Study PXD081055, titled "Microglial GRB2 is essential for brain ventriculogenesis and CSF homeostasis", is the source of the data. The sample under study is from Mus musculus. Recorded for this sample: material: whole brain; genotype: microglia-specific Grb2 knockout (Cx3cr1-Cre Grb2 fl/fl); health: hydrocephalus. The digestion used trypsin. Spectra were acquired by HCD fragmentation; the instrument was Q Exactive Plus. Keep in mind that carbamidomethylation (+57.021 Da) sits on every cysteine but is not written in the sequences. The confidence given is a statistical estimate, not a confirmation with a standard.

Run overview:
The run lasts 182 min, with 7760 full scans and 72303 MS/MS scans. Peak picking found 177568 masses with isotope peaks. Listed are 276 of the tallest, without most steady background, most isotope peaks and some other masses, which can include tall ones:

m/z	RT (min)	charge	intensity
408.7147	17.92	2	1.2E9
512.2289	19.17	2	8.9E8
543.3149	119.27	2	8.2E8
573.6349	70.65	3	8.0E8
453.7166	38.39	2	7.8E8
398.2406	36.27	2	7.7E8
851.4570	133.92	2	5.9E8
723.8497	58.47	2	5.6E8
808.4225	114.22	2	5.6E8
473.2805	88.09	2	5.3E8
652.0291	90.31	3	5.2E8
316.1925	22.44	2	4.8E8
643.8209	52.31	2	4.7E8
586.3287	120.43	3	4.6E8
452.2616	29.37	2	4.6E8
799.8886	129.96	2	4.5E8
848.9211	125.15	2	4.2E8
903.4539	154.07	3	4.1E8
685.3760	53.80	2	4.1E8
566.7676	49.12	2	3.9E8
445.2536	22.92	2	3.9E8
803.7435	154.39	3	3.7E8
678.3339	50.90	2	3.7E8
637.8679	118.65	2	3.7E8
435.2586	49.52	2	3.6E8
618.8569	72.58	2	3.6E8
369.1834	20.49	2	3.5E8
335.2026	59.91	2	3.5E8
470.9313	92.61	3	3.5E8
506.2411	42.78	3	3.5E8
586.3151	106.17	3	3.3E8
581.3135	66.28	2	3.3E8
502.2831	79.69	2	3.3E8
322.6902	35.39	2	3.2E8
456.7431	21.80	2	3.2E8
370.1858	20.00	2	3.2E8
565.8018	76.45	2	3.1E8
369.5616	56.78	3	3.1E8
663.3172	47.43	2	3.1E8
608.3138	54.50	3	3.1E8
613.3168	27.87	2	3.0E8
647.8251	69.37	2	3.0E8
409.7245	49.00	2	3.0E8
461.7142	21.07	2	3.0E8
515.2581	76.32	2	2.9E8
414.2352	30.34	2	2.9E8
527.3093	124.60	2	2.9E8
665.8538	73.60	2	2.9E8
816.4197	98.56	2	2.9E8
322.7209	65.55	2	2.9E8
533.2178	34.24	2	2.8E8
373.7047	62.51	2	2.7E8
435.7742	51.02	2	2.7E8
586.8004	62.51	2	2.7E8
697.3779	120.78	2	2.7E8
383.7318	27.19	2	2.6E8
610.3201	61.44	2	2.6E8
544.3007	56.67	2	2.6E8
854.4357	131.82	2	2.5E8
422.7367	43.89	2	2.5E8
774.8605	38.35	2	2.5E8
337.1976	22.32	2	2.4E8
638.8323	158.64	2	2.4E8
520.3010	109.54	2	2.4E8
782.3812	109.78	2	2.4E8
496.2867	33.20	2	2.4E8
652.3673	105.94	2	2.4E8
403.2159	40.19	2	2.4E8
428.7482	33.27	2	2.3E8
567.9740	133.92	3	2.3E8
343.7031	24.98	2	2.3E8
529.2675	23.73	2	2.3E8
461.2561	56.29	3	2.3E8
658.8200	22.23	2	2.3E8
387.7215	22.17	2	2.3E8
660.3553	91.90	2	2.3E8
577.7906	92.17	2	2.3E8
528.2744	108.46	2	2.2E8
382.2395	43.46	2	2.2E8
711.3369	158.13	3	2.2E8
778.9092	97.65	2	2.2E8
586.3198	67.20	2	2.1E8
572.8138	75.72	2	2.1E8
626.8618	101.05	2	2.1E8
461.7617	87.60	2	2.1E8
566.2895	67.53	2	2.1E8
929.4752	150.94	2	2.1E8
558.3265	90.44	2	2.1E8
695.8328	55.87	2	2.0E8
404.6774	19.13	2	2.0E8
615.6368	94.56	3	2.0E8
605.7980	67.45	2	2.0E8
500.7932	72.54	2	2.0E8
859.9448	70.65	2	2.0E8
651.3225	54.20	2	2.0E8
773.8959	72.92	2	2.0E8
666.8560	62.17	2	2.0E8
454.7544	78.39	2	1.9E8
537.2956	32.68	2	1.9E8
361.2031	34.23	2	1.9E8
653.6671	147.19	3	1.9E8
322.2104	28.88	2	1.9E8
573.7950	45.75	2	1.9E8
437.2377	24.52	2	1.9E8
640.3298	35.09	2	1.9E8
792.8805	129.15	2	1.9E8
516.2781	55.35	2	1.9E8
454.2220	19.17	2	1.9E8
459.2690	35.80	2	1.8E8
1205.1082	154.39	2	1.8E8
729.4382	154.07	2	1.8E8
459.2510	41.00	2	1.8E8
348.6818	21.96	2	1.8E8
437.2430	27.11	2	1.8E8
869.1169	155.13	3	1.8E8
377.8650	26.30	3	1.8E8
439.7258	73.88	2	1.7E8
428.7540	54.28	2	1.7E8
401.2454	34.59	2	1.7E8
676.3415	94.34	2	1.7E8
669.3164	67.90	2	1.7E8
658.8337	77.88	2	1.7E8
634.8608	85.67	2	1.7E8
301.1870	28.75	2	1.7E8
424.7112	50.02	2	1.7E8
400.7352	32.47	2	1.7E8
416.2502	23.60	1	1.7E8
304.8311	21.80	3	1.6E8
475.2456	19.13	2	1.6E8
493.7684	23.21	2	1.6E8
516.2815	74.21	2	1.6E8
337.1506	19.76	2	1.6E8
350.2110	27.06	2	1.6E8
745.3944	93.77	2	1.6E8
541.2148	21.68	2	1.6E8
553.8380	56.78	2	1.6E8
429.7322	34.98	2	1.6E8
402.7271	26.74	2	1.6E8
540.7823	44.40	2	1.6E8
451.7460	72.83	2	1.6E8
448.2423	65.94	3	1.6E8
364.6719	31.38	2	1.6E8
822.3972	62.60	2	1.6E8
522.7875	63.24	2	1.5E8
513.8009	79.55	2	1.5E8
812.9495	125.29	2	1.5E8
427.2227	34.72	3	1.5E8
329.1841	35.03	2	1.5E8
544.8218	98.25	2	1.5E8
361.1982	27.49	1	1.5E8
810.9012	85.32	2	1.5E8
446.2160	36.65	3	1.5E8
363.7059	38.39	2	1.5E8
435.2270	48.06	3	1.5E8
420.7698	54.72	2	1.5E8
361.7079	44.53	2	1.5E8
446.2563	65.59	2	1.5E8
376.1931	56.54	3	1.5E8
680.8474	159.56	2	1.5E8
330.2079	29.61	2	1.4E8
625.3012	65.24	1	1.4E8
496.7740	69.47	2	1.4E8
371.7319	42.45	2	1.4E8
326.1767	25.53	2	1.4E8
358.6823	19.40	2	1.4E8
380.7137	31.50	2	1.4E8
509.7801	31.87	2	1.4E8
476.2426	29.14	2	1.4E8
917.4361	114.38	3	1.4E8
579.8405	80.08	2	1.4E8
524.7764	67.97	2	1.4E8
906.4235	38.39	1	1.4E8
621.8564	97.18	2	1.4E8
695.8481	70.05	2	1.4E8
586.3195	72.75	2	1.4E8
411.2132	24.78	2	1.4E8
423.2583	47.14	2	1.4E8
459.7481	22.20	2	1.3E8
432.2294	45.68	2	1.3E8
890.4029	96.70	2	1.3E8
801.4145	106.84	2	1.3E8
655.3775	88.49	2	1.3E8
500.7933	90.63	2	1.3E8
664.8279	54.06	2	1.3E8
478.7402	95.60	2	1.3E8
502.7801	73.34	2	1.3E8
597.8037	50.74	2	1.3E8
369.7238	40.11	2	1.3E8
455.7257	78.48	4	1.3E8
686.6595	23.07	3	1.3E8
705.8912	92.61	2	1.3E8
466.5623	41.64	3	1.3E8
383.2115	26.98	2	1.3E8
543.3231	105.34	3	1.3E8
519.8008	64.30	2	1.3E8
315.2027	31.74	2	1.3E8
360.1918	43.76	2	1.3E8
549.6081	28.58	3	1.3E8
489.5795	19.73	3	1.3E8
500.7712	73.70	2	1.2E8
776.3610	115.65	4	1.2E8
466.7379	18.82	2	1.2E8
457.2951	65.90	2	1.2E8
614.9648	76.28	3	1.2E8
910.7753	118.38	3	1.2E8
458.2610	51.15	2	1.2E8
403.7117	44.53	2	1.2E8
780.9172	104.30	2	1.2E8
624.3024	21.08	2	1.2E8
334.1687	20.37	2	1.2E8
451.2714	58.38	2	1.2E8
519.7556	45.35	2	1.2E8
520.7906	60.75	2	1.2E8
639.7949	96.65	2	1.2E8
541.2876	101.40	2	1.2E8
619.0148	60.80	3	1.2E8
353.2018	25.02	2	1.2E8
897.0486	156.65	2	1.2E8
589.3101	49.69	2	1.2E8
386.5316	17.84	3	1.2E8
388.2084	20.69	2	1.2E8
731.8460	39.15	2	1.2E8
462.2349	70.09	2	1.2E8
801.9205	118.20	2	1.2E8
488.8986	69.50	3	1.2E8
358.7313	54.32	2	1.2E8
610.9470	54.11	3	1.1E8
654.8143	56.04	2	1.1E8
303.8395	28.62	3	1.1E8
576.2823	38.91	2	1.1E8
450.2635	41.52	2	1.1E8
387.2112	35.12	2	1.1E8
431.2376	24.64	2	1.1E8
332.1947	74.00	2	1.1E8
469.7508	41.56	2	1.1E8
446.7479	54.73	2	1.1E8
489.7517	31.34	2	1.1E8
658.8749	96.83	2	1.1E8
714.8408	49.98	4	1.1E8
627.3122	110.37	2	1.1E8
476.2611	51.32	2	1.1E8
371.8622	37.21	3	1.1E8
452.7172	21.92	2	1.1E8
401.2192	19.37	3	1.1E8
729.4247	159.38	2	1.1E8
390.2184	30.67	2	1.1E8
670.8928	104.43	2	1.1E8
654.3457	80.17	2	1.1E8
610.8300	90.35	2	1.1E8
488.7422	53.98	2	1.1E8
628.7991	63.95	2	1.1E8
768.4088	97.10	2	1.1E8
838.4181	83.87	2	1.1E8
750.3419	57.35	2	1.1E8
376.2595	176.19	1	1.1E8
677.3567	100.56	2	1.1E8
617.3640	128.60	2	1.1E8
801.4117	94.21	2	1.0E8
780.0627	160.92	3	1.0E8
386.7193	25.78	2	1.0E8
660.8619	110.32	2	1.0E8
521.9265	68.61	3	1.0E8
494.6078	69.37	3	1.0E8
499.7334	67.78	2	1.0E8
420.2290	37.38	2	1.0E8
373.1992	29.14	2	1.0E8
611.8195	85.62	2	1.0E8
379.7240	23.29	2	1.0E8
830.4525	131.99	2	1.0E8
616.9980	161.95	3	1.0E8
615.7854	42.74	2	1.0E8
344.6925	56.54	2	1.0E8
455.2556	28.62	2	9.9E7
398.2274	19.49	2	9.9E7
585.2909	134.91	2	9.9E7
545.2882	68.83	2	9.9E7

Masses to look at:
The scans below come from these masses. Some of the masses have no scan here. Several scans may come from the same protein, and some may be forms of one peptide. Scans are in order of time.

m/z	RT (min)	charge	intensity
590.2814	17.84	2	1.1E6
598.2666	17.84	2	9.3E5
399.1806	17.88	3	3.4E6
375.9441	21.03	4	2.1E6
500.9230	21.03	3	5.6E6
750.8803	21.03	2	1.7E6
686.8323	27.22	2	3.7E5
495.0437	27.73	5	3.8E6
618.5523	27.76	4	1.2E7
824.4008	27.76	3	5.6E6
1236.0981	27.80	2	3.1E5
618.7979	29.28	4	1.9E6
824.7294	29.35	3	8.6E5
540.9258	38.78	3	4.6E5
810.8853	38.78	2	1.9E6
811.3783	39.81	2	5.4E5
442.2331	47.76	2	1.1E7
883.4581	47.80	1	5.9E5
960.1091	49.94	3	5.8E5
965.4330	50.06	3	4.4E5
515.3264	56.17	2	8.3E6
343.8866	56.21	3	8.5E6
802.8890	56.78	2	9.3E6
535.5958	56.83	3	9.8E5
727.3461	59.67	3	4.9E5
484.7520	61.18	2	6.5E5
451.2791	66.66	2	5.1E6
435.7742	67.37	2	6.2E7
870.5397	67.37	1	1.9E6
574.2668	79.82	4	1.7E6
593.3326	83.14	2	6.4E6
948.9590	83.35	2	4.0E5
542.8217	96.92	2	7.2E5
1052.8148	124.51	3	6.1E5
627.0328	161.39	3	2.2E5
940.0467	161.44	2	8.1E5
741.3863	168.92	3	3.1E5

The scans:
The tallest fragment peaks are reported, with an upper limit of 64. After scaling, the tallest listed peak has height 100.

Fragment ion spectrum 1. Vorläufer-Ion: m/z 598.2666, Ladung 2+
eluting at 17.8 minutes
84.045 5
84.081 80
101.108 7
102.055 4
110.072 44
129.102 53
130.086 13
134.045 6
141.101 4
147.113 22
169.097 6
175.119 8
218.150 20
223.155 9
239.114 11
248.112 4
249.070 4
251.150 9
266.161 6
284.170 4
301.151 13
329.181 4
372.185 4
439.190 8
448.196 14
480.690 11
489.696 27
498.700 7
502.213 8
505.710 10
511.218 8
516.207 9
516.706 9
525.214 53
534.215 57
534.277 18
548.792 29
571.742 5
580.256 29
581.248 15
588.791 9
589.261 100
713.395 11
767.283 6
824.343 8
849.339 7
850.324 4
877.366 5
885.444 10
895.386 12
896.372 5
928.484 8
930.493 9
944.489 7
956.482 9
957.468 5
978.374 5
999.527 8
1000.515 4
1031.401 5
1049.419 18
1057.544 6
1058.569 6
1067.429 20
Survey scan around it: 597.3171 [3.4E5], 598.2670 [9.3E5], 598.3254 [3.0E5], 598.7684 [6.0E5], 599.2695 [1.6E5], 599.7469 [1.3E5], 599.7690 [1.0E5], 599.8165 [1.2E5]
First choice: KGDAPAAEAEAK plus a calcium ion in place of two protons (+37.947 Da), site not determined (0.90)
Protein: Neuromodulin (Gap43, P06837)
Interpreted peaks: [(84.045, "imm(E-H2O)"), (84.081, "imm(K-NH3)"), (101.108, "a1"), (102.055, "imm(E)"), (129.102, "y1-H2O"), (130.086, "y1-NH3"), (147.113, "y1"), (169.097, "b2-NH3"), (218.150, "y2"), (301.151, "b3"), (329.181, "y3-H2O"), (372.185, "b4"), (439.190, "y9-H2O^2"), (448.196, "y9^2"), (480.690, "b10-H2O^2"), (489.696, "b10^2"), (505.710, "y10^2"), (516.207, "b11-H2O^2"), (516.706, "b11-NH3^2"), (525.214, "b11^2"), (534.215, "y11^2"), (589.261, "p-H2O^2"), (824.343, "y8"), (849.339, "b9"), (877.366, "y9-H2O"), (895.386, "y9"), (978.374, "b10"), (1031.401, "b11-H2O"), (1049.419, "b11"), (1067.429, "y11")]

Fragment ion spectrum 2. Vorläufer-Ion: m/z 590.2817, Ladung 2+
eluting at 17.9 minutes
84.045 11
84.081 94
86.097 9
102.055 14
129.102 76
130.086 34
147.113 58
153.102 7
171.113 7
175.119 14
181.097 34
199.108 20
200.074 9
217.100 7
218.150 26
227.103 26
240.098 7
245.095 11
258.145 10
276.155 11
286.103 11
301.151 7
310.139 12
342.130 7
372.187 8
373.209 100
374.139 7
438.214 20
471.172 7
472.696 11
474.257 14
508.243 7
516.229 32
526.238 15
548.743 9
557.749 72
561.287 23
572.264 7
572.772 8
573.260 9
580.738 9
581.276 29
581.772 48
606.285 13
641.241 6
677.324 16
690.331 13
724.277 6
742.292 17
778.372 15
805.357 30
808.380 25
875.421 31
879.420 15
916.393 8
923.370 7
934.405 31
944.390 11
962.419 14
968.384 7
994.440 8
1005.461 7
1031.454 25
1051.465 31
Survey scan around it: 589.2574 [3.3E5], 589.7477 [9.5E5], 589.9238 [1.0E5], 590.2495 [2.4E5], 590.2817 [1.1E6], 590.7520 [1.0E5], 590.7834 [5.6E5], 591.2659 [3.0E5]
Relative to scan 1, this peptide measures about 15.97 Da lighter. The peaks in common include scan 1's b3, b4, y1 and y2. Shifted by that mass, divided by the ion's charge: that scan's b10 to 962.419, y8 to 808.380, y9 to 879.420, y11 to 1051.465, y11^2 to 526.238.
First choice: KGDAPAAEAEAK, carrying a sodium ion in place of a proton (+21.982 Da) at an undetermined site (0.90)
Protein: Neuromodulin (Gap43, P06837)
Interpreted peaks: [(84.045, "imm(E-H2O)"), (84.081, "imm(K-NH3)"), (102.055, "imm(E)"), (129.102, "y1-H2O"), (130.086, "y1-NH3"), (147.113, "y1"), (218.150, "y2"), (301.151, "b3"), (372.187, "b4"), (526.238, "y11^2"), (581.276, "p-H2O^2"), (581.772, "p-NH3^2"), (808.380, "y8"), (879.420, "y9"), (962.419, "b10"), (994.440, "y10"), (1051.465, "y11")]

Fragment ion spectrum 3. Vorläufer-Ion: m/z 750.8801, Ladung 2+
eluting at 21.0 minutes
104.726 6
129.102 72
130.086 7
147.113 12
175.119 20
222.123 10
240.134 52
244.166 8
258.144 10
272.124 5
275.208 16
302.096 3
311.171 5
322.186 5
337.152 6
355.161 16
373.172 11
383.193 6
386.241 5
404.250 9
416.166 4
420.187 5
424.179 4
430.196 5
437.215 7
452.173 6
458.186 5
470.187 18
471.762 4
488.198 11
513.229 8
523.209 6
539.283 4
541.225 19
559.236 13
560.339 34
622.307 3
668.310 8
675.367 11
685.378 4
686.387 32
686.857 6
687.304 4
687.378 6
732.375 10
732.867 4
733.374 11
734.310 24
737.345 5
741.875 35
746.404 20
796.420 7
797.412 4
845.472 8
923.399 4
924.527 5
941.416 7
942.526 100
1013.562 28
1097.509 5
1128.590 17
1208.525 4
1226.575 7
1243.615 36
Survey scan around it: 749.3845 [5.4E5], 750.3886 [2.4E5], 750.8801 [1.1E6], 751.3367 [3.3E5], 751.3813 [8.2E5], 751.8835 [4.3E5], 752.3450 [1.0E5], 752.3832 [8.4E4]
First choice: EKDDAPVADGVEKK (0.99)
Protein: Neuromodulin (Gap43, P06837)
Interpreted peaks: [(129.102, "y1-H2O"), (130.086, "y1-NH3"), (147.113, "y1"), (240.134, "b2-H2O"), (258.144, "b2"), (272.124, "int. DGV"), (275.208, "y2"), (302.096, "int. DDA"), (355.161, "b3-H2O"), (373.172, "b3"), (383.193, "int. DAPV"), (386.241, "y3-H2O"), (404.250, "y3"), (430.196, "int. KDDA"), (470.187, "b4-H2O"), (471.762, "y9^2"), (488.198, "b4"), (539.283, "int. PVADGV"), (541.225, "b5-H2O"), (559.236, "b5"), (560.339, "y5"), (622.307, "y12^2"), (675.367, "y6"), (737.345, "b7-H2O"), (741.875, "p-H2O^2"), (746.404, "y7"), (845.472, "y8"), (941.416, "b9"), (942.526, "y9"), (1013.562, "y10"), (1097.509, "b11"), (1128.590, "y11"), (1243.615, "y12")]

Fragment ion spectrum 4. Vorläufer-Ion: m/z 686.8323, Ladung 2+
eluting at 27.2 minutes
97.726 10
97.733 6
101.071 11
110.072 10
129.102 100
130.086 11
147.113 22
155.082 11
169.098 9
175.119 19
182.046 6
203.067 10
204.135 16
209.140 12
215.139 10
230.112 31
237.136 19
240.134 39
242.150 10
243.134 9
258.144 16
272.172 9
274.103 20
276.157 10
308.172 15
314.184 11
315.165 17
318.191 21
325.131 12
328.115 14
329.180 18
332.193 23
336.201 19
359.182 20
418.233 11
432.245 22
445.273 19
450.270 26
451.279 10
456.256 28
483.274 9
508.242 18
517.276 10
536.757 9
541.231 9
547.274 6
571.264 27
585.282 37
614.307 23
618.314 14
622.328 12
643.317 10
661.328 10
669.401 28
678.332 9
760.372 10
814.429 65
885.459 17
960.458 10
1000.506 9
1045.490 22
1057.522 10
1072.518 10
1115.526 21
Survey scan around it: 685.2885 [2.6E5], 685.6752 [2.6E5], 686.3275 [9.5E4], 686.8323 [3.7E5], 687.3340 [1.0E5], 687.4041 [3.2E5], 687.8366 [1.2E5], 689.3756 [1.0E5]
Compared with scan 3, the neutral mass is about 128.10 Da lighter. Shared peaks include that scan's b2 and y1. Moved by the same mass: that scan's y3 to 276.157 (y2 here), y5 to 432.245 (y4 here), y6 to 547.274 (y5 here), y7 to 618.314 (y6 here), y9 to 814.429 (y8 here).
First choice: EKDDAPVADGVEK (0.99)
Protein: Neuromodulin (Gap43, P06837)
Interpreted peaks: [(129.102, "y1-H2O"), (130.086, "y1-NH3"), (147.113, "y1"), (240.134, "b2-H2O"), (258.144, "b2"), (276.157, "y2"), (432.245, "y4"), (541.231, "b5-H2O"), (547.274, "y5"), (618.314, "y6"), (678.332, "p-NH3^2"), (814.429, "y8"), (885.459, "y9"), (1000.506, "y10"), (1115.526, "y11")]

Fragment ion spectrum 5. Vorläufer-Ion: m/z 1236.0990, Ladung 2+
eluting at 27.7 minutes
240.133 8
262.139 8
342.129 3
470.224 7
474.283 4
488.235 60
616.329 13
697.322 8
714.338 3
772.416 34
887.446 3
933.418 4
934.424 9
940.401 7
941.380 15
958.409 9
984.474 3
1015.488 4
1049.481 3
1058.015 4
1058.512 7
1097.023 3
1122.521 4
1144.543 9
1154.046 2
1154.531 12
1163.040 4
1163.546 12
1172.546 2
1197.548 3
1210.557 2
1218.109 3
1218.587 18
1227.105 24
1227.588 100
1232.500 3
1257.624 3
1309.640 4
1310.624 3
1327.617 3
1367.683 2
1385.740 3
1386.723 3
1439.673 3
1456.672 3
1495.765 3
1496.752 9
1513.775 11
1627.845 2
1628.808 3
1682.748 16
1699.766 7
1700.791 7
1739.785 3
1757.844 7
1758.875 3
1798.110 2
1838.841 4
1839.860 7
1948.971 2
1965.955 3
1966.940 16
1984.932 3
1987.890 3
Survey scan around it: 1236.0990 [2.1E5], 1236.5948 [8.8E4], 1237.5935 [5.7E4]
First choice: QVEKNDEDQKIEQDGVKPEDK (0.99)
Protein: Neuromodulin (Gap43, P06837)
Interpreted peaks: [(262.139, "y2"), (342.129, "int. PED"), (470.224, "y4-H2O"), (488.235, "y4"), (616.329, "y5"), (697.322, "b6-NH3"), (714.338, "b6"), (772.416, "y7"), (887.446, "y8"), (940.401, "b8-H2O"), (941.380, "b8-NH3"), (958.409, "b8"), (1015.488, "y9"), (1049.481, "y18-NH3^2"), (1058.015, "y18^2"), (1058.512, "y18^2 M+1"), (1097.023, "b19-NH3^2"), (1122.521, "y19^2"), (1144.543, "y10"), (1154.046, "b20-H2O^2"), (1154.531, "b20-NH3^2"), (1163.040, "b20^2"), (1163.546, "y20-NH3^2"), (1197.548, "b10-NH3"), (1227.105, "p-H2O^2"), (1227.588, "p-NH3^2"), (1257.624, "y11"), (1309.640, "b11-H2O"), (1310.624, "b11-NH3"), (1385.740, "y12"), (1439.673, "b12-NH3"), (1456.672, "b12"), (1495.765, "y13-H2O"), (1496.752, "y13-NH3"), (1513.775, "y13"), (1628.808, "y14"), (1682.748, "b14-NH3"), (1699.766, "b14"), (1739.785, "b15-NH3"), (1757.844, "y15"), (1838.841, "b16-NH3"), (1965.955, "b17-H2O"), (1966.940, "b17-NH3")]

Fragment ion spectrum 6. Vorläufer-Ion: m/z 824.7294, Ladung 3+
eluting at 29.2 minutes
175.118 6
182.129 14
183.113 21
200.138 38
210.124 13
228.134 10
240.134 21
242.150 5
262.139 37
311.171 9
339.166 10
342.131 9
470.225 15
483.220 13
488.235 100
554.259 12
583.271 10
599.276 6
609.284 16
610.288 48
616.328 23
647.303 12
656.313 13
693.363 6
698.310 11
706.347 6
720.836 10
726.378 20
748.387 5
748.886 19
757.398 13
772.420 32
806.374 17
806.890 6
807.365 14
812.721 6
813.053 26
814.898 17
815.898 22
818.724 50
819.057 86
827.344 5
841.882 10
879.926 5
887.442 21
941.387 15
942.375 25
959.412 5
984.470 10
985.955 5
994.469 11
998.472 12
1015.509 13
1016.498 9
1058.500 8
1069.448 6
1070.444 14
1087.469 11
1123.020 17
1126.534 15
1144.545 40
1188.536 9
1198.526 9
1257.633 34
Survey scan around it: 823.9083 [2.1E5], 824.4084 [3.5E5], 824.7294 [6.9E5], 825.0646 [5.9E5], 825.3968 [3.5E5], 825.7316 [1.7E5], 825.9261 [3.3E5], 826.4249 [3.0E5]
Compared with scan 5, this peptide measures about 0.98 Da heavier. Shared peaks include scan 5's y2, y4, y5, y7, y8, y9, y10 and y11. Moved by the same mass, divided by the ion's charge: scan 5's b8 to 959.412, y18^2 to 1058.500, y19^2 to 1123.020.
First choice: QVEKN[+0.9840]DEDQKIEQDGVKPEDK (0.98)
Protein: Neuromodulin (Gap43, P06837)
Interpreted peaks: [(200.138, "a2"), (210.124, "b2-H2O"), (228.134, "b2"), (262.139, "y2"), (339.166, "b3-H2O"), (342.131, "int. PED"), (470.225, "y4-H2O"), (488.235, "y4"), (583.271, "b5-NH3"), (599.276, "b10-H2O^2"), (616.328, "y5"), (656.313, "b11-NH3^2"), (693.363, "y12^2"), (698.310, "b6-NH3"), (720.836, "b12-NH3^2"), (748.387, "y13-H2O^2"), (748.886, "y13-NH3^2"), (757.398, "y13^2"), (772.420, "y7"), (814.898, "y14^2"), (818.724, "p-H2O^3"), (819.057, "p-NH3^3"), (827.344, "b7-NH3"), (841.882, "b14-H2O^2"), (887.442, "y8"), (941.387, "b8-H2O"), (942.375, "b8-NH3"), (959.412, "b8"), (984.470, "b17-NH3^2"), (985.955, "y17-NH3^2"), (994.469, "y17^2"), (998.472, "y9-NH3"), (1015.509, "y9"), (1058.500, "y18^2"), (1069.448, "b9-H2O"), (1070.444, "b9-NH3"), (1087.469, "b9"), (1123.020, "y19^2"), (1126.534, "y10-H2O"), (1144.545, "y10"), (1198.526, "b10-NH3"), (1257.633, "y11")]

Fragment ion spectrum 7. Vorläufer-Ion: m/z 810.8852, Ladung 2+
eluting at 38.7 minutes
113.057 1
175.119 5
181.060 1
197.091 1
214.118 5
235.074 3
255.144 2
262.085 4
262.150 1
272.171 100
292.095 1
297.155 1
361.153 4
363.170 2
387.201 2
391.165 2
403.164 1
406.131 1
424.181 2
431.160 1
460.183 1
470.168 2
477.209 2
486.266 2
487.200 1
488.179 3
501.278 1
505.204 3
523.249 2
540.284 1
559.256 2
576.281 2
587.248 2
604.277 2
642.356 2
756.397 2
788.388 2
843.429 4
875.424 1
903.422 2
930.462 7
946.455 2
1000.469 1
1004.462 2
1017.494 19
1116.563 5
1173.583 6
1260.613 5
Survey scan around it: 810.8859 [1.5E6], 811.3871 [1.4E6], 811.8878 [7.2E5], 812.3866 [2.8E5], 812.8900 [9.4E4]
First choice: VNM[+15.9949]SGVSSSNGVVDPR (0.99)
Protein: Ubiquitin-conjugating enzyme E2 variant 1 (Ube2v1, Q9CZY3)
Interpreted peaks: [(175.119, "y1"), (197.091, "b2-NH3"), (214.118, "b2"), (235.074, "int. M[+15.9949]S"), (255.144, "y2-NH3"), (262.085, "int. NM[+15.9949]"), (272.171, "y2"), (292.095, "int. M[+15.9949]SG"), (297.155, "b3-CH4SO"), (361.153, "b3"), (387.201, "y3"), (391.165, "int. M[+15.9949]SGV"), (431.160, "b4-NH3"), (477.209, "a5"), (486.266, "y4"), (487.200, "b5-H2O"), (488.179, "b5-NH3"), (505.204, "b5"), (576.281, "a6"), (587.248, "b6-NH3"), (604.277, "b6"), (642.356, "y6"), (756.397, "y7"), (843.429, "y8"), (930.462, "y9"), (1000.469, "y10-NH3"), (1017.494, "y10"), (1116.563, "y11"), (1173.583, "y12"), (1260.613, "y13")]

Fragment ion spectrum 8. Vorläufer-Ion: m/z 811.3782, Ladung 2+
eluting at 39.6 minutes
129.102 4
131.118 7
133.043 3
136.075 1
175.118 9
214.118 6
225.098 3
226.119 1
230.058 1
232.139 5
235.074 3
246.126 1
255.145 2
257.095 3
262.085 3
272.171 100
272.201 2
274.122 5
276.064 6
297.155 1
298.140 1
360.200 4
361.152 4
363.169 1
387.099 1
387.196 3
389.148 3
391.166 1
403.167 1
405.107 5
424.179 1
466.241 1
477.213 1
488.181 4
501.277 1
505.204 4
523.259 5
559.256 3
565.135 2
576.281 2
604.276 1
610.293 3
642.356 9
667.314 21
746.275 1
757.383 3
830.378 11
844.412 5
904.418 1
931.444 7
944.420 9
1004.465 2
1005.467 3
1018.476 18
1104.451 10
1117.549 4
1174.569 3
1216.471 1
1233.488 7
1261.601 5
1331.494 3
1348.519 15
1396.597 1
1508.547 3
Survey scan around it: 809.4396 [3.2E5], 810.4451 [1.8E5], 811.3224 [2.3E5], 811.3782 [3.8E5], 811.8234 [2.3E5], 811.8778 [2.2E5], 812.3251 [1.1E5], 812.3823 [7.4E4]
Relative to scan 7, the neutral mass is about 0.99 Da heavier. Recurring here: that scan's b2, b3, b5, b6, y1, y2, y3 and y6. Shifted by that mass: that scan's y7 to 757.383, y8 to 844.412, y9 to 931.444, y10 to 1018.476, y11 to 1117.549.
First choice: VNM[+15.9949]SGVSSSN[+0.9840]GVVDPR (0.99)
Protein: Ubiquitin-conjugating enzyme E2 variant 1 (Ube2v1, Q9CZY3)
Interpreted peaks: [(175.118, "y1"), (214.118, "b2"), (235.074, "int. M[+15.9949]S"), (255.145, "y2-NH3"), (262.085, "int. NM[+15.9949]"), (272.171, "y2"), (297.155, "b3-CH4SO"), (361.152, "b3"), (387.196, "y3"), (391.166, "int. M[+15.9949]SGV"), (477.213, "a5"), (488.181, "b5-NH3"), (505.204, "b5"), (576.281, "a6"), (604.276, "b6"), (642.356, "y6"), (757.383, "y7"), (844.412, "y8"), (931.444, "y9"), (1018.476, "y10"), (1117.549, "y11"), (1174.569, "y12"), (1261.601, "y13")]

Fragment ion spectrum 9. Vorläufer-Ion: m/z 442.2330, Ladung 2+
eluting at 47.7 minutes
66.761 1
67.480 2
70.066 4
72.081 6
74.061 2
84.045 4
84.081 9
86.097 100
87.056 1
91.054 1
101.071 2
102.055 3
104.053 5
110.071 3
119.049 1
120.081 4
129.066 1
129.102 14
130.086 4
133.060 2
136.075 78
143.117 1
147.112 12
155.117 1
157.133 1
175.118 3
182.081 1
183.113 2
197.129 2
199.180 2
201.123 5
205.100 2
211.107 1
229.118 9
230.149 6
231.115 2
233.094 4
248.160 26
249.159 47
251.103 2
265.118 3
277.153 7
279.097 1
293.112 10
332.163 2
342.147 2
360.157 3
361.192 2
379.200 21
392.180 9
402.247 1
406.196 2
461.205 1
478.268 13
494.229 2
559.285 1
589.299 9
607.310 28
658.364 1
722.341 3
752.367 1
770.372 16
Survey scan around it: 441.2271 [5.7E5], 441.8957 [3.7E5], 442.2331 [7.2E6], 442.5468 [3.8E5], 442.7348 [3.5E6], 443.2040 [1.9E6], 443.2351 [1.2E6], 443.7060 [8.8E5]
First choice: LYEVMTK (0.99)
Protein: Amphiphysin (Amph, Q7TQF7)
Interpreted peaks: [(72.081, "imm(V)"), (74.061, "imm(T)"), (84.045, "imm(E-H2O)"), (84.081, "imm(K-NH3)"), (86.097, "imm(L/I)"), (102.055, "imm(E)"), (104.053, "imm(M)"), (129.102, "y1-H2O"), (130.086, "y1-NH3"), (136.075, "imm(Y)"), (147.112, "y1"), (201.123, "int. EV-CO"), (205.100, "int. MT-CO"), (211.107, "int. EV-H2O"), (229.118, "int. EV"), (230.149, "y2-H2O"), (231.115, "int. VM"), (233.094, "int. MT"), (248.160, "y2"), (249.159, "a2"), (265.118, "int. YE-CO"), (277.153, "b2"), (293.112, "int. YE"), (332.163, "int. VMT"), (342.147, "int. EVM-H2O"), (360.157, "int. EVM"), (361.192, "y3-H2O"), (379.200, "y3"), (392.180, "int. YEV"), (406.196, "b3"), (461.205, "int. EVMT"), (478.268, "y4"), (589.299, "y5-H2O"), (607.310, "y5"), (752.367, "y6-H2O"), (770.372, "y6")]

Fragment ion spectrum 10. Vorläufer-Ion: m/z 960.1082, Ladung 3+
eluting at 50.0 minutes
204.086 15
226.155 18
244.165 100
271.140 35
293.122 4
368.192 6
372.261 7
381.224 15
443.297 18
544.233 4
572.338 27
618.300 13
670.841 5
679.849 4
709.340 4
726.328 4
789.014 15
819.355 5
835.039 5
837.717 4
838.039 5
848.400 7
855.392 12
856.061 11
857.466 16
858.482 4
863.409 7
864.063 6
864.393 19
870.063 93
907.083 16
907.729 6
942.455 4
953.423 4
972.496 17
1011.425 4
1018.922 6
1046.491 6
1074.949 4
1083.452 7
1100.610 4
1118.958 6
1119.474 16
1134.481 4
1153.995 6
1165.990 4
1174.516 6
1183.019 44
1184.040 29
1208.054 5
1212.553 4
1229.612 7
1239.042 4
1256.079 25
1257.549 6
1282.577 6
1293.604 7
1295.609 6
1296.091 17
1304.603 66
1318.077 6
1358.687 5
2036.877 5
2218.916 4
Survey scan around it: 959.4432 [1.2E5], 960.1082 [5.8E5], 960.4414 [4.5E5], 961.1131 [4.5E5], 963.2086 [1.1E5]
First choice: AAQPPTETAESSQAEEEKDAVDEAKPK with a sodium ion in place of a proton (+21.982 Da) (unlocalised) (0.40)
Protein: Neuromodulin (Gap43, P06837), if the peptide is right
Interpreted peaks: [(226.155, "y2-H2O"), (244.165, "y2"), (271.140, "b3"), (368.192, "b4"), (372.261, "y3"), (443.297, "y4"), (572.338, "y5"), (670.841, "y12-H2O^2"), (679.849, "y12^2"), (857.466, "y8"), (870.063, "y24^3"), (972.496, "y9"), (1011.425, "b19^2"), (1100.610, "y10"), (1153.995, "b22^2"), (1174.516, "b12-H2O"), (1256.079, "y23^2"), (1295.609, "y24-H2O^2"), (1296.091, "y24-NH3^2"), (1304.603, "y24^2"), (1318.077, "b25^2"), (1358.687, "y12")]

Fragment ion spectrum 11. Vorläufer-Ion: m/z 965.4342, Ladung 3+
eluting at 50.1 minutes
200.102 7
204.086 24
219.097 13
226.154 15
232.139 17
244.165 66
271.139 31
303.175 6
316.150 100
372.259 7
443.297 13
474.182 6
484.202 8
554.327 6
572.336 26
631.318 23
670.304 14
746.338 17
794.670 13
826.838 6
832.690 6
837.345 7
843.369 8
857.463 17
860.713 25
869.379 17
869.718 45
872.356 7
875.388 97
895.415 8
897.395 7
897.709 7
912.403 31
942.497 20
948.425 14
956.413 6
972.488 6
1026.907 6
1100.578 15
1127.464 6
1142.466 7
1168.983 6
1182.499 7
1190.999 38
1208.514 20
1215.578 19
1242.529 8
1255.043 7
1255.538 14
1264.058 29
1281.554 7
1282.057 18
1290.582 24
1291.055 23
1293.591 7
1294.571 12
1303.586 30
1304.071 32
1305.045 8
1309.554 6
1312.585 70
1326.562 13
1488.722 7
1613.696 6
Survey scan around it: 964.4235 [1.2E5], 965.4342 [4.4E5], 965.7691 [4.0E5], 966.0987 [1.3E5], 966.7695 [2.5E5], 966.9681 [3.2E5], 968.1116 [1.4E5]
First choice: AAQPPTETAESSQAEEEKDAVDEAKPK with a calcium ion in place of two protons (+37.947 Da); the site is not settled (0.40)
Protein: Neuromodulin (Gap43, P06837), if the peptide is right
Interpreted peaks: [(226.154, "y2-H2O"), (244.165, "y2"), (271.139, "b3"), (372.259, "y3"), (443.297, "y4"), (554.327, "y5-H2O"), (572.336, "y5"), (857.463, "y8"), (875.388, "y24^3"), (897.395, "y16-H2O^2"), (972.488, "y9"), (1100.578, "y10"), (1255.043, "y23-H2O^2"), (1255.538, "y23-NH3^2"), (1264.058, "y23^2"), (1281.554, "b13-NH3"), (1303.586, "y24-H2O^2"), (1304.071, "y24-NH3^2"), (1312.585, "y24^2")]

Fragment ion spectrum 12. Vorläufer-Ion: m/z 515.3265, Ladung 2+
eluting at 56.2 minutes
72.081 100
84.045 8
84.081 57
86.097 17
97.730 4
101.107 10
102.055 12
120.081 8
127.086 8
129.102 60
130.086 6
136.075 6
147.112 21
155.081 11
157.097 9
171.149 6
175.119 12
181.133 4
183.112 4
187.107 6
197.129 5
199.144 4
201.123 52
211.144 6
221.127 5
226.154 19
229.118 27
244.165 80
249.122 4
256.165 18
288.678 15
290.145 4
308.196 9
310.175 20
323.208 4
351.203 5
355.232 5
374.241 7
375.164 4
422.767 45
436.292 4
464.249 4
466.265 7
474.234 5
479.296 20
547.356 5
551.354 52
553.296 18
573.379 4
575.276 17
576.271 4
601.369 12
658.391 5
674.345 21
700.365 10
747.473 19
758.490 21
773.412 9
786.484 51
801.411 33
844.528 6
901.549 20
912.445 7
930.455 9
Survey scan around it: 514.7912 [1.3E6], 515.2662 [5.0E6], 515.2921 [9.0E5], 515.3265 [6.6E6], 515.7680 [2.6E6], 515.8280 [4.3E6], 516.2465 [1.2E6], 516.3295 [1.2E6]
First choice: KGPPVPPLPK (0.99)
Protein: Amphiphysin (Amph, Q7TQF7)
Interpreted peaks: [(72.081, "imm(V)"), (84.081, "imm(K-NH3)"), (86.097, "imm(L/I)"), (101.107, "a1"), (127.086, "int. GP-CO"), (129.102, "y1-H2O"), (130.086, "y1-NH3"), (147.112, "y1"), (155.081, "int. GP"), (197.129, "int. PV"), (211.144, "int. PL"), (226.154, "y2-H2O"), (244.165, "y2"), (288.678, "b6^2"), (308.196, "int. PPL"), (351.203, "int. GPPV"), (374.241, "y7^2"), (422.767, "y8^2"), (436.292, "y4-H2O"), (479.296, "b5"), (551.354, "y5"), (601.369, "int. PPVPPL"), (747.473, "y7"), (758.490, "a8"), (786.484, "b8"), (844.528, "y8"), (901.549, "y9")]
Probable co-eluting peptide: VETFSGVYK (2+, m/z 515.27): b2 229.118, y2 310.175, y4 466.265, y5 553.296, y6 700.365, y7 801.411, y8 930.455

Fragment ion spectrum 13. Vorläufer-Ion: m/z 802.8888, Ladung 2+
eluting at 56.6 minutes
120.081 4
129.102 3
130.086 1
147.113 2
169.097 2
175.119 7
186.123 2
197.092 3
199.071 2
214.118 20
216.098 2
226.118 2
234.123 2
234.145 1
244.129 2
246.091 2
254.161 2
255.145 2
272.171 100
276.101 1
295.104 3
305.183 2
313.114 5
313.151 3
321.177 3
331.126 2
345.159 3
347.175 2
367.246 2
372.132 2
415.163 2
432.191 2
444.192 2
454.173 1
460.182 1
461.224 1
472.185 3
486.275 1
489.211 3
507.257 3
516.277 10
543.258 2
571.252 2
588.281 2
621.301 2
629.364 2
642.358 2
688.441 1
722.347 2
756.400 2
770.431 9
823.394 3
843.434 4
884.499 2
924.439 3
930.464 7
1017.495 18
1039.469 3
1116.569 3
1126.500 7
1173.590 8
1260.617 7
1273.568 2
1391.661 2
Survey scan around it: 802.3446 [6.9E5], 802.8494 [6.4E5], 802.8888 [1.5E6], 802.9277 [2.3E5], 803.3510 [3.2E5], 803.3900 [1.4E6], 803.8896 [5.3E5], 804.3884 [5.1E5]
Against scan 7, the neutral mass is about 15.99 Da lighter. Shared peaks include that scan's y6, y7, y8, y9, y10, y11, y12 and y13. Shifted by that mass: that scan's b3 to 345.159, b5 to 489.211, b6 to 588.281.
First choice: VNMSGVSSSNGVVDPR (0.99)
Protein: Ubiquitin-conjugating enzyme E2 variant 1 (Ube2v1, Q9CZY3)
Interpreted peaks: [(175.119, "y1"), (186.123, "a2"), (197.092, "b2-NH3"), (214.118, "b2"), (226.118, "int. SGV-H2O"), (244.129, "int. SGV"), (246.091, "int. NM"), (254.161, "y2-H2O"), (255.145, "y2-NH3"), (272.171, "y2"), (276.101, "int. MSG"), (345.159, "b3"), (415.163, "b4-NH3"), (432.191, "b4"), (472.185, "b5-NH3"), (489.211, "b5"), (571.252, "b6-NH3"), (588.281, "b6"), (642.358, "y6"), (756.400, "y7"), (843.434, "y8"), (930.464, "y9"), (1017.495, "y10"), (1116.569, "y11"), (1173.590, "y12"), (1260.617, "y13"), (1391.661, "y14")]
Probable co-eluting peptide: ESNFSDTTTNWSSK (2+, m/z 802.35): y1 147.113, y2 234.145, y3 321.177, b3 331.126, y4 507.257, y5 621.301, y6 722.347, y7 823.394, y8 924.439, y9 1039.469, y10 1126.500, y11 1273.568

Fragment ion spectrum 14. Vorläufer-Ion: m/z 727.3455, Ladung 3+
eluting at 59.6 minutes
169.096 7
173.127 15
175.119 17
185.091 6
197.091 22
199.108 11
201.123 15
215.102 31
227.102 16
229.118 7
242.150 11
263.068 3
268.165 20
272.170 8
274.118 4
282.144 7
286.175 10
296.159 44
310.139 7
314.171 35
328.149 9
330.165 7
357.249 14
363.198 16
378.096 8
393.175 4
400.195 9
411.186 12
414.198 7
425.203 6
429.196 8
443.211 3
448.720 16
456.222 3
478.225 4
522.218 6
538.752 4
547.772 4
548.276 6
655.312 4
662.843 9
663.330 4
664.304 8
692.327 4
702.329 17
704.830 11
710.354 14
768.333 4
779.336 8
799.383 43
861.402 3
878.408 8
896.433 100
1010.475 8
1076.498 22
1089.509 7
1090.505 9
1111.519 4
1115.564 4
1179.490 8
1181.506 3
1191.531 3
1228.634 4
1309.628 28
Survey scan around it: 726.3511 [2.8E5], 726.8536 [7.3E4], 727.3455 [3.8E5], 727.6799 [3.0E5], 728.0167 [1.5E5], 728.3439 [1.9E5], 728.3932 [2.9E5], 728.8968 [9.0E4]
First choice: [+42.0106]-ATVEPETTPTTNPPPAEEEK (0.90)
Protein: Eukaryotic translation initiation factor 4E (Eif4e, P63073)
Interpreted peaks: [(169.096, "int. PA"), (173.127, "int. TV-CO"), (197.091, "b2-H2O"), (199.108, "int. TP"), (201.123, "int. TV"), (215.102, "b2"), (227.102, "int. EP"), (229.118, "int. VE"), (286.175, "a3"), (296.159, "b3-H2O"), (310.139, "int. PET-H2O"), (314.171, "b3"), (328.149, "int. PET"), (330.165, "int. TVE"), (400.195, "y7^2"), (414.198, "int. PTTN"), (425.203, "b4-H2O"), (429.196, "int. PETT"), (443.211, "b4"), (448.720, "y8^2"), (655.312, "y12^2"), (702.329, "y6"), (799.383, "y7"), (896.433, "y8"), (1010.475, "y9"), (1090.505, "p^2"), (1111.519, "y10"), (1309.628, "y12")]

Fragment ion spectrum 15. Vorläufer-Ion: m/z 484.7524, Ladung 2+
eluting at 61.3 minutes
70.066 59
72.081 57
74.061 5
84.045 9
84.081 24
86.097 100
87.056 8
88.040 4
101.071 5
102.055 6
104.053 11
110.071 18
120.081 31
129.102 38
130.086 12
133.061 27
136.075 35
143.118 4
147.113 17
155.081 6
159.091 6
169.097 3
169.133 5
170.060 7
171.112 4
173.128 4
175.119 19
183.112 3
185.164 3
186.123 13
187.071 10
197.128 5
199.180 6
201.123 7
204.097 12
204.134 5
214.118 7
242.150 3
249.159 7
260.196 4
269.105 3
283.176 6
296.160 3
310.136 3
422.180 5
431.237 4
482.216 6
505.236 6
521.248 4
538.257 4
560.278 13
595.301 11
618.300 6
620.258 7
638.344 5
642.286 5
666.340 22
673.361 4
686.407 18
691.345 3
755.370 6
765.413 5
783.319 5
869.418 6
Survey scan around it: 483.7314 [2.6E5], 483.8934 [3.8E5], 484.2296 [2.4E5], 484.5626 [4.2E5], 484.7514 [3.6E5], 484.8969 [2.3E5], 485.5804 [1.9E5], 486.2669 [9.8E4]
First choice: HMGGVLAVAN (0.99)
Protein: Prolyl endopeptidase (Prep, Q9QUR6)
Interpreted peaks: [(72.081, "imm(V)"), (86.097, "imm(L/I)"), (87.056, "imm(N)"), (104.053, "imm(M)"), (110.071, "imm(H)"), (133.061, "y1"), (187.071, "y2-NH3"), (204.097, "y2"), (214.118, "int. GGV"), (242.150, "int. AVA"), (269.105, "b2"), (482.216, "b5"), (595.301, "b6"), (638.344, "a7"), (666.340, "b7"), (765.413, "b8")]

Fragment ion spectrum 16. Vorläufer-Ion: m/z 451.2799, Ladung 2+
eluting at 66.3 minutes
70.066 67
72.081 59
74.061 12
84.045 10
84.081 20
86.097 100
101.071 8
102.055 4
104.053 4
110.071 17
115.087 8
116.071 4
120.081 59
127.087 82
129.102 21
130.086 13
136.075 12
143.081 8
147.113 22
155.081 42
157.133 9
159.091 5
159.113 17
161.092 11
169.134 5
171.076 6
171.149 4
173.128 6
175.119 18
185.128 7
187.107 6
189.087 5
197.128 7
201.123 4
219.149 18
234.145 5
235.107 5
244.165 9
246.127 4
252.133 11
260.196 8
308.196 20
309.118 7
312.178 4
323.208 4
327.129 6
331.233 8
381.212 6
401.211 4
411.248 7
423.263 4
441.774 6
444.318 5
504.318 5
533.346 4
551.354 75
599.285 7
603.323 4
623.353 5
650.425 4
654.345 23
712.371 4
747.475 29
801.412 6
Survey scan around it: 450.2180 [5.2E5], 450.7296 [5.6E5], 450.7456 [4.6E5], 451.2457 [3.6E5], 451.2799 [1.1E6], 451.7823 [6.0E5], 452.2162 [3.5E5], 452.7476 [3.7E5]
Relative to scan 12, the neutral mass is about 128.09 Da lighter. Recurring here: scan 12's y1, y2, y5 and y7.
First choice: GPPVPPLPK (0.99)
Protein: Amphiphysin (Amph, Q7TQF7)
Interpreted peaks: [(70.066, "imm(P)"), (72.081, "imm(V)"), (84.081, "imm(K-NH3)"), (86.097, "imm(L/I)"), (127.087, "a2"), (129.102, "y1-H2O"), (130.086, "y1-NH3"), (147.113, "y1"), (155.081, "b2"), (169.134, "int. PV-CO"), (197.128, "int. PV"), (244.165, "y2"), (252.133, "b3"), (308.196, "int. PPL"), (504.318, "int. PVPPL"), (551.354, "y5"), (650.425, "y6"), (747.475, "y7")]

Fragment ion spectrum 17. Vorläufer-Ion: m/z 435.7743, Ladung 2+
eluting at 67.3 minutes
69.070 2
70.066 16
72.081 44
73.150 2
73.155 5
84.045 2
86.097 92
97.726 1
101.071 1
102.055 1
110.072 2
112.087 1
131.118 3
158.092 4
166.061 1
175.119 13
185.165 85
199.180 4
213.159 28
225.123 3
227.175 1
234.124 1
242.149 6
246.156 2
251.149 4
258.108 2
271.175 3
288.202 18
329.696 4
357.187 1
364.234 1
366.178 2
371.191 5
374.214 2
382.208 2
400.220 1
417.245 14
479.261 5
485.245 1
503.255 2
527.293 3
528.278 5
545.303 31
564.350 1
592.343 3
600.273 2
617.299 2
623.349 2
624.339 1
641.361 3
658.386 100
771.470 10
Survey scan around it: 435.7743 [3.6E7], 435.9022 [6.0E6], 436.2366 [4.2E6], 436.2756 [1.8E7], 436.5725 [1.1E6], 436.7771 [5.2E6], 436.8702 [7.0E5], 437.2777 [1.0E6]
First choice: VILQELR (0.99)
Protein: Ubiquitin-conjugating enzyme E2 variant 1 (Ube2v1, Q9CZY3) (or a close relative)
Interpreted peaks: [(72.081, "imm(V)"), (84.045, "imm(E-H2O)"), (86.097, "imm(L/I)"), (101.071, "imm(Q)"), (102.055, "imm(E)"), (112.087, "imm(R-NH3)"), (158.092, "y1-NH3"), (175.119, "y1"), (185.165, "a2"), (199.180, "int. IL-CO"), (213.159, "b2"), (227.175, "int. IL"), (242.149, "int. LQ"), (258.108, "int. QE"), (271.175, "y2-NH3"), (288.202, "y2"), (329.696, "y5^2"), (371.191, "int. LQE"), (400.220, "y3-NH3"), (417.245, "y3"), (527.293, "y4-H2O"), (528.278, "y4-NH3"), (545.303, "y4"), (641.361, "y5-NH3"), (658.386, "y5"), (771.470, "y6")]

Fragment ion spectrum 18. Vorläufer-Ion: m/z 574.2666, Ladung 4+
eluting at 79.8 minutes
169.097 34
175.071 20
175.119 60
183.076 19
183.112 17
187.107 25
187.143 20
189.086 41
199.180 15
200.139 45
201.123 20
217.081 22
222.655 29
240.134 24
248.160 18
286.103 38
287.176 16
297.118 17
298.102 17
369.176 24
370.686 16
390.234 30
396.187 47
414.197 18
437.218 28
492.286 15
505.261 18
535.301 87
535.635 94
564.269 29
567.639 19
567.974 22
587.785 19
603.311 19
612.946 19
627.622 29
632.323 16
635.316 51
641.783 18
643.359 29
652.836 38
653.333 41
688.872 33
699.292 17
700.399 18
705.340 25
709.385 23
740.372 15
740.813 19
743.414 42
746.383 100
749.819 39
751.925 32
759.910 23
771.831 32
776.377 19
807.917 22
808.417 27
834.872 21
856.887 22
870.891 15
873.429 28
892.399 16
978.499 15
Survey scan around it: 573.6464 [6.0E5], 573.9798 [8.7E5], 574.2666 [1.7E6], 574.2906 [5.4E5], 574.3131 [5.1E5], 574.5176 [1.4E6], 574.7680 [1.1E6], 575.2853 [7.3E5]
First choice: QADVPAAVTDAAATTPAAEDAATK and a calcium ion in place of two protons (+37.947 Da), position not fixed by the fragments (0.40)
Protein: Neuromodulin (Gap43, P06837), if the peptide is right
Interpreted peaks: [(183.076, "b2-NH3"), (187.107, "y4-NH3^2"), (240.134, "int. PAA"), (248.160, "y2"), (297.118, "b3-H2O"), (298.102, "b3-NH3"), (369.176, "int. PAAE"), (390.234, "y4"), (396.187, "b4-H2O"), (414.197, "b4"), (437.218, "y9^2"), (505.261, "y5"), (635.316, "b7-H2O"), (705.340, "y7"), (771.831, "y16^2"), (776.377, "y8"), (856.887, "y18^2"), (873.429, "y9"), (892.399, "y19^2")]

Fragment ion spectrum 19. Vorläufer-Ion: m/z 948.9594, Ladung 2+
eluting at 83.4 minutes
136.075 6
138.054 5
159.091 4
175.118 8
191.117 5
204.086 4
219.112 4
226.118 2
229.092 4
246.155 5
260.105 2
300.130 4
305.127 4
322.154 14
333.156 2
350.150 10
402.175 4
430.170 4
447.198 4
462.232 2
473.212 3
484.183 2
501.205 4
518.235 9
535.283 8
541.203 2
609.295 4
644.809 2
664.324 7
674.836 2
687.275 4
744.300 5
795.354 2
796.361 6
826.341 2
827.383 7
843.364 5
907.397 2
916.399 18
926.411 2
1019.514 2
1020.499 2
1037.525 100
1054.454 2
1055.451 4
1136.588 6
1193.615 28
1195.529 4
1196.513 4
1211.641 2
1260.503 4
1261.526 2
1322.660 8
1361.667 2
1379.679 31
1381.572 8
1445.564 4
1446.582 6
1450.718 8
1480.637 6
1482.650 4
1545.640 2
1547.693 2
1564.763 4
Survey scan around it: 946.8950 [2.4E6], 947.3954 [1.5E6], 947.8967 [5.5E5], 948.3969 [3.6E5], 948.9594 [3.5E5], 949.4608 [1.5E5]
First choice: AFNNAGEGVPLYESATTR (0.99)
Protein: Netrin receptor DCC (Dcc, P70211)
Interpreted peaks: [(136.075, "imm(Y)"), (175.118, "y1"), (191.117, "a2"), (219.112, "b2"), (229.092, "int. NN"), (300.130, "int. NNA"), (333.156, "b3"), (430.170, "b4-NH3"), (447.198, "b4"), (501.205, "b5-NH3"), (518.235, "b5"), (535.283, "y5"), (664.324, "y6"), (687.275, "b7-NH3"), (744.300, "b8-NH3"), (827.383, "y7"), (843.364, "b9-NH3"), (1019.514, "y9-H2O"), (1020.499, "y9-NH3"), (1037.525, "y9"), (1136.588, "y10"), (1193.615, "y11"), (1322.660, "y12"), (1361.667, "y13-H2O"), (1379.679, "y13"), (1450.718, "y14"), (1564.763, "y15")]

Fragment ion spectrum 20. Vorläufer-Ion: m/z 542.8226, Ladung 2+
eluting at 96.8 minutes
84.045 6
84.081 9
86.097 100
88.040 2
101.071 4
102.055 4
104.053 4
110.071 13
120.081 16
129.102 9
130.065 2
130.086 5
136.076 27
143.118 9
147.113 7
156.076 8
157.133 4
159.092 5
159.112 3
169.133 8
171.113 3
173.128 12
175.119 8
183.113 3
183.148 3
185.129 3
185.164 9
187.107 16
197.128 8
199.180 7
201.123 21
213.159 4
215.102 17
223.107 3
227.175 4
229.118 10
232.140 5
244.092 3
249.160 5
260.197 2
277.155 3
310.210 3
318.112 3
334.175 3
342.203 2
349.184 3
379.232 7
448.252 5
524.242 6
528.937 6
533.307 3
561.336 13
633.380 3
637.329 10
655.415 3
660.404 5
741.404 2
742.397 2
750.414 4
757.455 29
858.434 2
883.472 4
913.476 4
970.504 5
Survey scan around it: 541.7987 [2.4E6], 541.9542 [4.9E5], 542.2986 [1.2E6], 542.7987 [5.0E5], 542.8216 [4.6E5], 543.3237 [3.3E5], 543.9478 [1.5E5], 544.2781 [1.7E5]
First choice: DVLPVLVSSR (0.99)
Protein: Netrin receptor DCC (Dcc, P70211)
Interpreted peaks: [(86.097, "imm(L/I)"), (88.040, "a1"), (175.119, "y1"), (187.107, "a2"), (215.102, "b2"), (310.210, "int. VLP"), (349.184, "y3"), (379.232, "y7^2"), (448.252, "y4"), (561.336, "y5"), (660.404, "y6"), (757.455, "y7")]

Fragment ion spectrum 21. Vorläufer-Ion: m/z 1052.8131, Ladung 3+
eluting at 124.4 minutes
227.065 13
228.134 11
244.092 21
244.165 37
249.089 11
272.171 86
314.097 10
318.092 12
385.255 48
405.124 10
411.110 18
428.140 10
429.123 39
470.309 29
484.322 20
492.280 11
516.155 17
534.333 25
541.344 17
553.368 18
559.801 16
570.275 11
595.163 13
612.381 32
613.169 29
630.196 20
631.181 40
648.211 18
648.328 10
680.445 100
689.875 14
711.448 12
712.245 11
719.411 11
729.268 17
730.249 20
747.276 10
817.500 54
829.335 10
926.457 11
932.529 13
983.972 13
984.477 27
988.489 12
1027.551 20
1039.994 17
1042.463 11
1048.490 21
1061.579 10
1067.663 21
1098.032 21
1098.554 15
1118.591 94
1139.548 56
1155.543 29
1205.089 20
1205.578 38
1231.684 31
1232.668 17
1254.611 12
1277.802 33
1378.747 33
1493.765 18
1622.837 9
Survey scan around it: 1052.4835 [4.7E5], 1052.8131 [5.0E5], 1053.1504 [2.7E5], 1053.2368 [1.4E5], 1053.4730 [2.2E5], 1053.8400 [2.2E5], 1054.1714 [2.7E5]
First choice: QDSDSDVVDVEDTEQDFIGEDHPVVIPR picked at isotope +1 (0.99)
Protein: Calmodulin-regulated spectrin-associated protein 1 (Camsap1, A2AHC3)
Interpreted peaks: [(227.065, "b2-NH3"), (244.092, "b2"), (272.171, "y2"), (314.097, "b3-NH3"), (318.092, "int. DSD"), (385.255, "y3"), (405.124, "int. DSDS"), (428.140, "b4-H2O"), (429.123, "b4-NH3"), (484.322, "y4"), (516.155, "b5-NH3"), (559.801, "y10^2"), (630.196, "b6-H2O"), (631.181, "b6-NH3"), (648.211, "b6"), (680.445, "y6"), (689.875, "y12^2"), (729.268, "b7-H2O"), (730.249, "b7-NH3"), (747.276, "b7"), (817.500, "y7"), (926.457, "y16^2"), (932.529, "y8"), (983.972, "y17^2"), (984.477, "y17^2 M+1"), (1039.994, "y18-NH3^2"), (1048.490, "y18^2"), (1061.579, "y9"), (1098.032, "y19^2"), (1118.591, "y10"), (1155.543, "y20^2"), (1205.089, "y21^2"), (1231.684, "y11"), (1254.611, "y22^2"), (1378.747, "y12"), (1493.765, "y13")]

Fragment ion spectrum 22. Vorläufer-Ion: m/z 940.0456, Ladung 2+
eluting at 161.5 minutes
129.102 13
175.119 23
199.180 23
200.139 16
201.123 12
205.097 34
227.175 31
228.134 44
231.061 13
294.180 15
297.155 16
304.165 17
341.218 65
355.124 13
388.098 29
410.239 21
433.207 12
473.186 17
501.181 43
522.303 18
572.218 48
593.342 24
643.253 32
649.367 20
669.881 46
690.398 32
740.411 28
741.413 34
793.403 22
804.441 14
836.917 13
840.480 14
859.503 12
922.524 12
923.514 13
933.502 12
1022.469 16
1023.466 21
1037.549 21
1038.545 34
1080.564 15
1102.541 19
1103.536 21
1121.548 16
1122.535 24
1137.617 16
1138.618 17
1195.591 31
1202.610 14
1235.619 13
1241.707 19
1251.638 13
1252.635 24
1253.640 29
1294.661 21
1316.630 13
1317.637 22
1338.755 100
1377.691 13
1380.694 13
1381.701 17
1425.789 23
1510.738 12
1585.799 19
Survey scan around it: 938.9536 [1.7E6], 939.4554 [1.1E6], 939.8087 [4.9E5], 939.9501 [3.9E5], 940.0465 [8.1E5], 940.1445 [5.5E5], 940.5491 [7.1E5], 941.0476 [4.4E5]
First choice: ILNLSPPLNLNPLWFK (0.99)
Protein: Hydroxysteroid dehydrogenase-like protein 2 (Hsdl2, Q2TPA8)
Interpreted peaks: [(129.102, "y1-H2O"), (199.180, "a2"), (227.175, "b2"), (294.180, "y2"), (341.218, "b3"), (593.342, "y4"), (649.367, "int. PPLNLN"), (669.881, "y11^2"), (690.398, "y5"), (804.441, "y6"), (1241.707, "y10"), (1338.755, "y11"), (1425.789, "y12")]

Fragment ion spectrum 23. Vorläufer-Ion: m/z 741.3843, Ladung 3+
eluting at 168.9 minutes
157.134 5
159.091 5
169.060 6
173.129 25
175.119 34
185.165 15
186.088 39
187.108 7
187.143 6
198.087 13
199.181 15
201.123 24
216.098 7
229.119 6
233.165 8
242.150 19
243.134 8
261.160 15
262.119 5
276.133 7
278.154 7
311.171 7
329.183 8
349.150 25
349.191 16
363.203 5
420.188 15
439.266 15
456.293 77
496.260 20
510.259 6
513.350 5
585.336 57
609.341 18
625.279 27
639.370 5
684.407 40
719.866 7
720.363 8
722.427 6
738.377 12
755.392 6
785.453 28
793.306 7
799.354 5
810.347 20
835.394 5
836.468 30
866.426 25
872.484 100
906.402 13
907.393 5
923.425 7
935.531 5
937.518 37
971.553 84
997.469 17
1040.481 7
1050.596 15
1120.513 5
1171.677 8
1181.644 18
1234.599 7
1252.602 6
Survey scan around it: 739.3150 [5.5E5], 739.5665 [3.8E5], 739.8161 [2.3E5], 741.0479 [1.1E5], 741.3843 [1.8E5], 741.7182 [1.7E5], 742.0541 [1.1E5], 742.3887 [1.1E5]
First choice: ANYAENFIQSIVSTVEPALR (0.99)
Protein: Phosphoglucomutase-1 (Pgm1, Q9D0F9)
Interpreted peaks: [(169.060, "b2-NH3"), (173.129, "int. SI-CO"), (175.119, "y1"), (186.088, "b2"), (187.108, "int. VS"), (198.087, "int. QS-H2O"), (201.123, "int. SI"), (216.098, "int. QS"), (229.119, "int. VE"), (233.165, "int. FI-CO"), (242.150, "int. IQ"), (261.160, "int. FI"), (262.119, "int. NF"), (311.171, "int. IQS-H2O"), (329.183, "int. IQS"), (349.150, "b3"), (420.188, "b4"), (439.266, "y4-NH3"), (456.293, "y4"), (585.336, "y5"), (684.407, "y6"), (785.453, "y7"), (810.347, "b7"), (872.484, "y8"), (906.402, "b8-NH3"), (923.425, "b8"), (971.553, "y9"), (1120.513, "b10-H2O"), (1171.677, "y11")]

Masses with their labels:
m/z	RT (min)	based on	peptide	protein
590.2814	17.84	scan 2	KGDAPAAEAEAK and a sodium ion in place of a proton (+21.982 Da), position not fixed by the fragments	Gap43
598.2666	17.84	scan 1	KGDAPAAEAEAK, carrying a calcium ion in place of two protons (+37.947 Da) at an undetermined site	Gap43
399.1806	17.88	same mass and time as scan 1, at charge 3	KGDAPAAEAEAK and a calcium ion in place of two protons (+37.947 Da), position not fixed by the fragments	Gap43
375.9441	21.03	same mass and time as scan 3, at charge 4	EKDDAPVADGVEKK	Gap43
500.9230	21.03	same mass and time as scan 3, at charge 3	EKDDAPVADGVEKK	Gap43
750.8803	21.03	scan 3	EKDDAPVADGVEKK	Gap43
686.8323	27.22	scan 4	EKDDAPVADGVEK	Gap43
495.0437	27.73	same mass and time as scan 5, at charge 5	QVEKNDEDQKIEQDGVKPEDK	Gap43
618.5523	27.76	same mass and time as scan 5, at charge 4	QVEKNDEDQKIEQDGVKPEDK	Gap43
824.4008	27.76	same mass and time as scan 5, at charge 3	QVEKNDEDQKIEQDGVKPEDK	Gap43
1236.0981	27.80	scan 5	QVEKNDEDQKIEQDGVKPEDK	Gap43
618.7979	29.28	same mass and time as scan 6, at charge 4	QVEKN[+0.9840]DEDQKIEQDGVKPEDK	Gap43
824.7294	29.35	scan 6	QVEKN[+0.9840]DEDQKIEQDGVKPEDK	Gap43
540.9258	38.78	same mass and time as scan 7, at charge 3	VNM[+15.9949]SGVSSSNGVVDPR	Ube2v1
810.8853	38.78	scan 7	VNM[+15.9949]SGVSSSNGVVDPR	Ube2v1
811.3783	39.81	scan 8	VNM[+15.9949]SGVSSSN[+0.9840]GVVDPR	Ube2v1
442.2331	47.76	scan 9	LYEVMTK	Amph
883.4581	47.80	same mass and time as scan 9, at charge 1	LYEVMTK	Amph
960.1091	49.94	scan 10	AAQPPTETAESSQAEEEKDAVDEAKPK + a sodium ion in place of a proton (+21.982 Da) (site open) (only a guess)	Gap43, if the peptide is right
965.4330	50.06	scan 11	AAQPPTETAESSQAEEEKDAVDEAKPK and a calcium ion in place of two protons (+37.947 Da), position not fixed by the fragments (only a guess)	Gap43, if the peptide is right
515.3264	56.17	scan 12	KGPPVPPLPK	Amph
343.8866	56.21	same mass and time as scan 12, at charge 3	KGPPVPPLPK	Amph
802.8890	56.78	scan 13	VNMSGVSSSNGVVDPR	Ube2v1
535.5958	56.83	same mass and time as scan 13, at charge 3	VNMSGVSSSNGVVDPR	Ube2v1
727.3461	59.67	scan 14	[+42.0106]-ATVEPETTPTTNPPPAEEEK	Eif4e
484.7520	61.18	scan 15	HMGGVLAVAN	Prep
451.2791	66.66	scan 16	GPPVPPLPK	Amph
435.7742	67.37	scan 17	VILQELR	Ube2v1 (or a close relative)
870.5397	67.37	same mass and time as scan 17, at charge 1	VILQELR	Ube2v1 (or a close relative)
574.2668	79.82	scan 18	QADVPAAVTDAAATTPAAEDAATK, carrying a calcium ion in place of two protons (+37.947 Da) at an undetermined site (only a guess)	Gap43, if the peptide is right
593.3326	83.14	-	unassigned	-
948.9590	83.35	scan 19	AFNNAGEGVPLYESATTR	Dcc
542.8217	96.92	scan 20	DVLPVLVSSR	Dcc
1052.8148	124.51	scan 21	QDSDSDVVDVEDTEQDFIGEDHPVVIPR picked at isotope +1	Camsap1
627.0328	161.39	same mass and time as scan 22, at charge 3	ILNLSPPLNLNPLWFK	Hsdl2
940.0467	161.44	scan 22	ILNLSPPLNLNPLWFK	Hsdl2
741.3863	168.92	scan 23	ANYAENFIQSIVSTVEPALR	Pgm1

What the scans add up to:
- Scans 1, 2, 3, 4, 5 and 6: 4 peptides of Neuromodulin (Gap43, P06837). These scans cover residues 10-30 and 56-81 of its 227 residues. Scans 10, 11 and 18 may belong here too.
- Scans 7, 8, 13 and 17: 2 peptides of Ubiquitin-conjugating enzyme E2 variant 1 (Ube2v1, Q9CZY3). These scans cover residues 88-103 and 119-125 of its 147 residues. 1 of the peptides could also come from a close relative.
- Scans 9, 12 and 16: 3 peptides of Amphiphysin (Amph, Q7TQF7). These scans cover residues 227-233 and 299-308 of its 686 residues.
- Scans 19 and 20: 2 peptides of Netrin receptor DCC (Dcc, P70211). These scans cover residues 434-443 and 798-815 of its 1447 residues.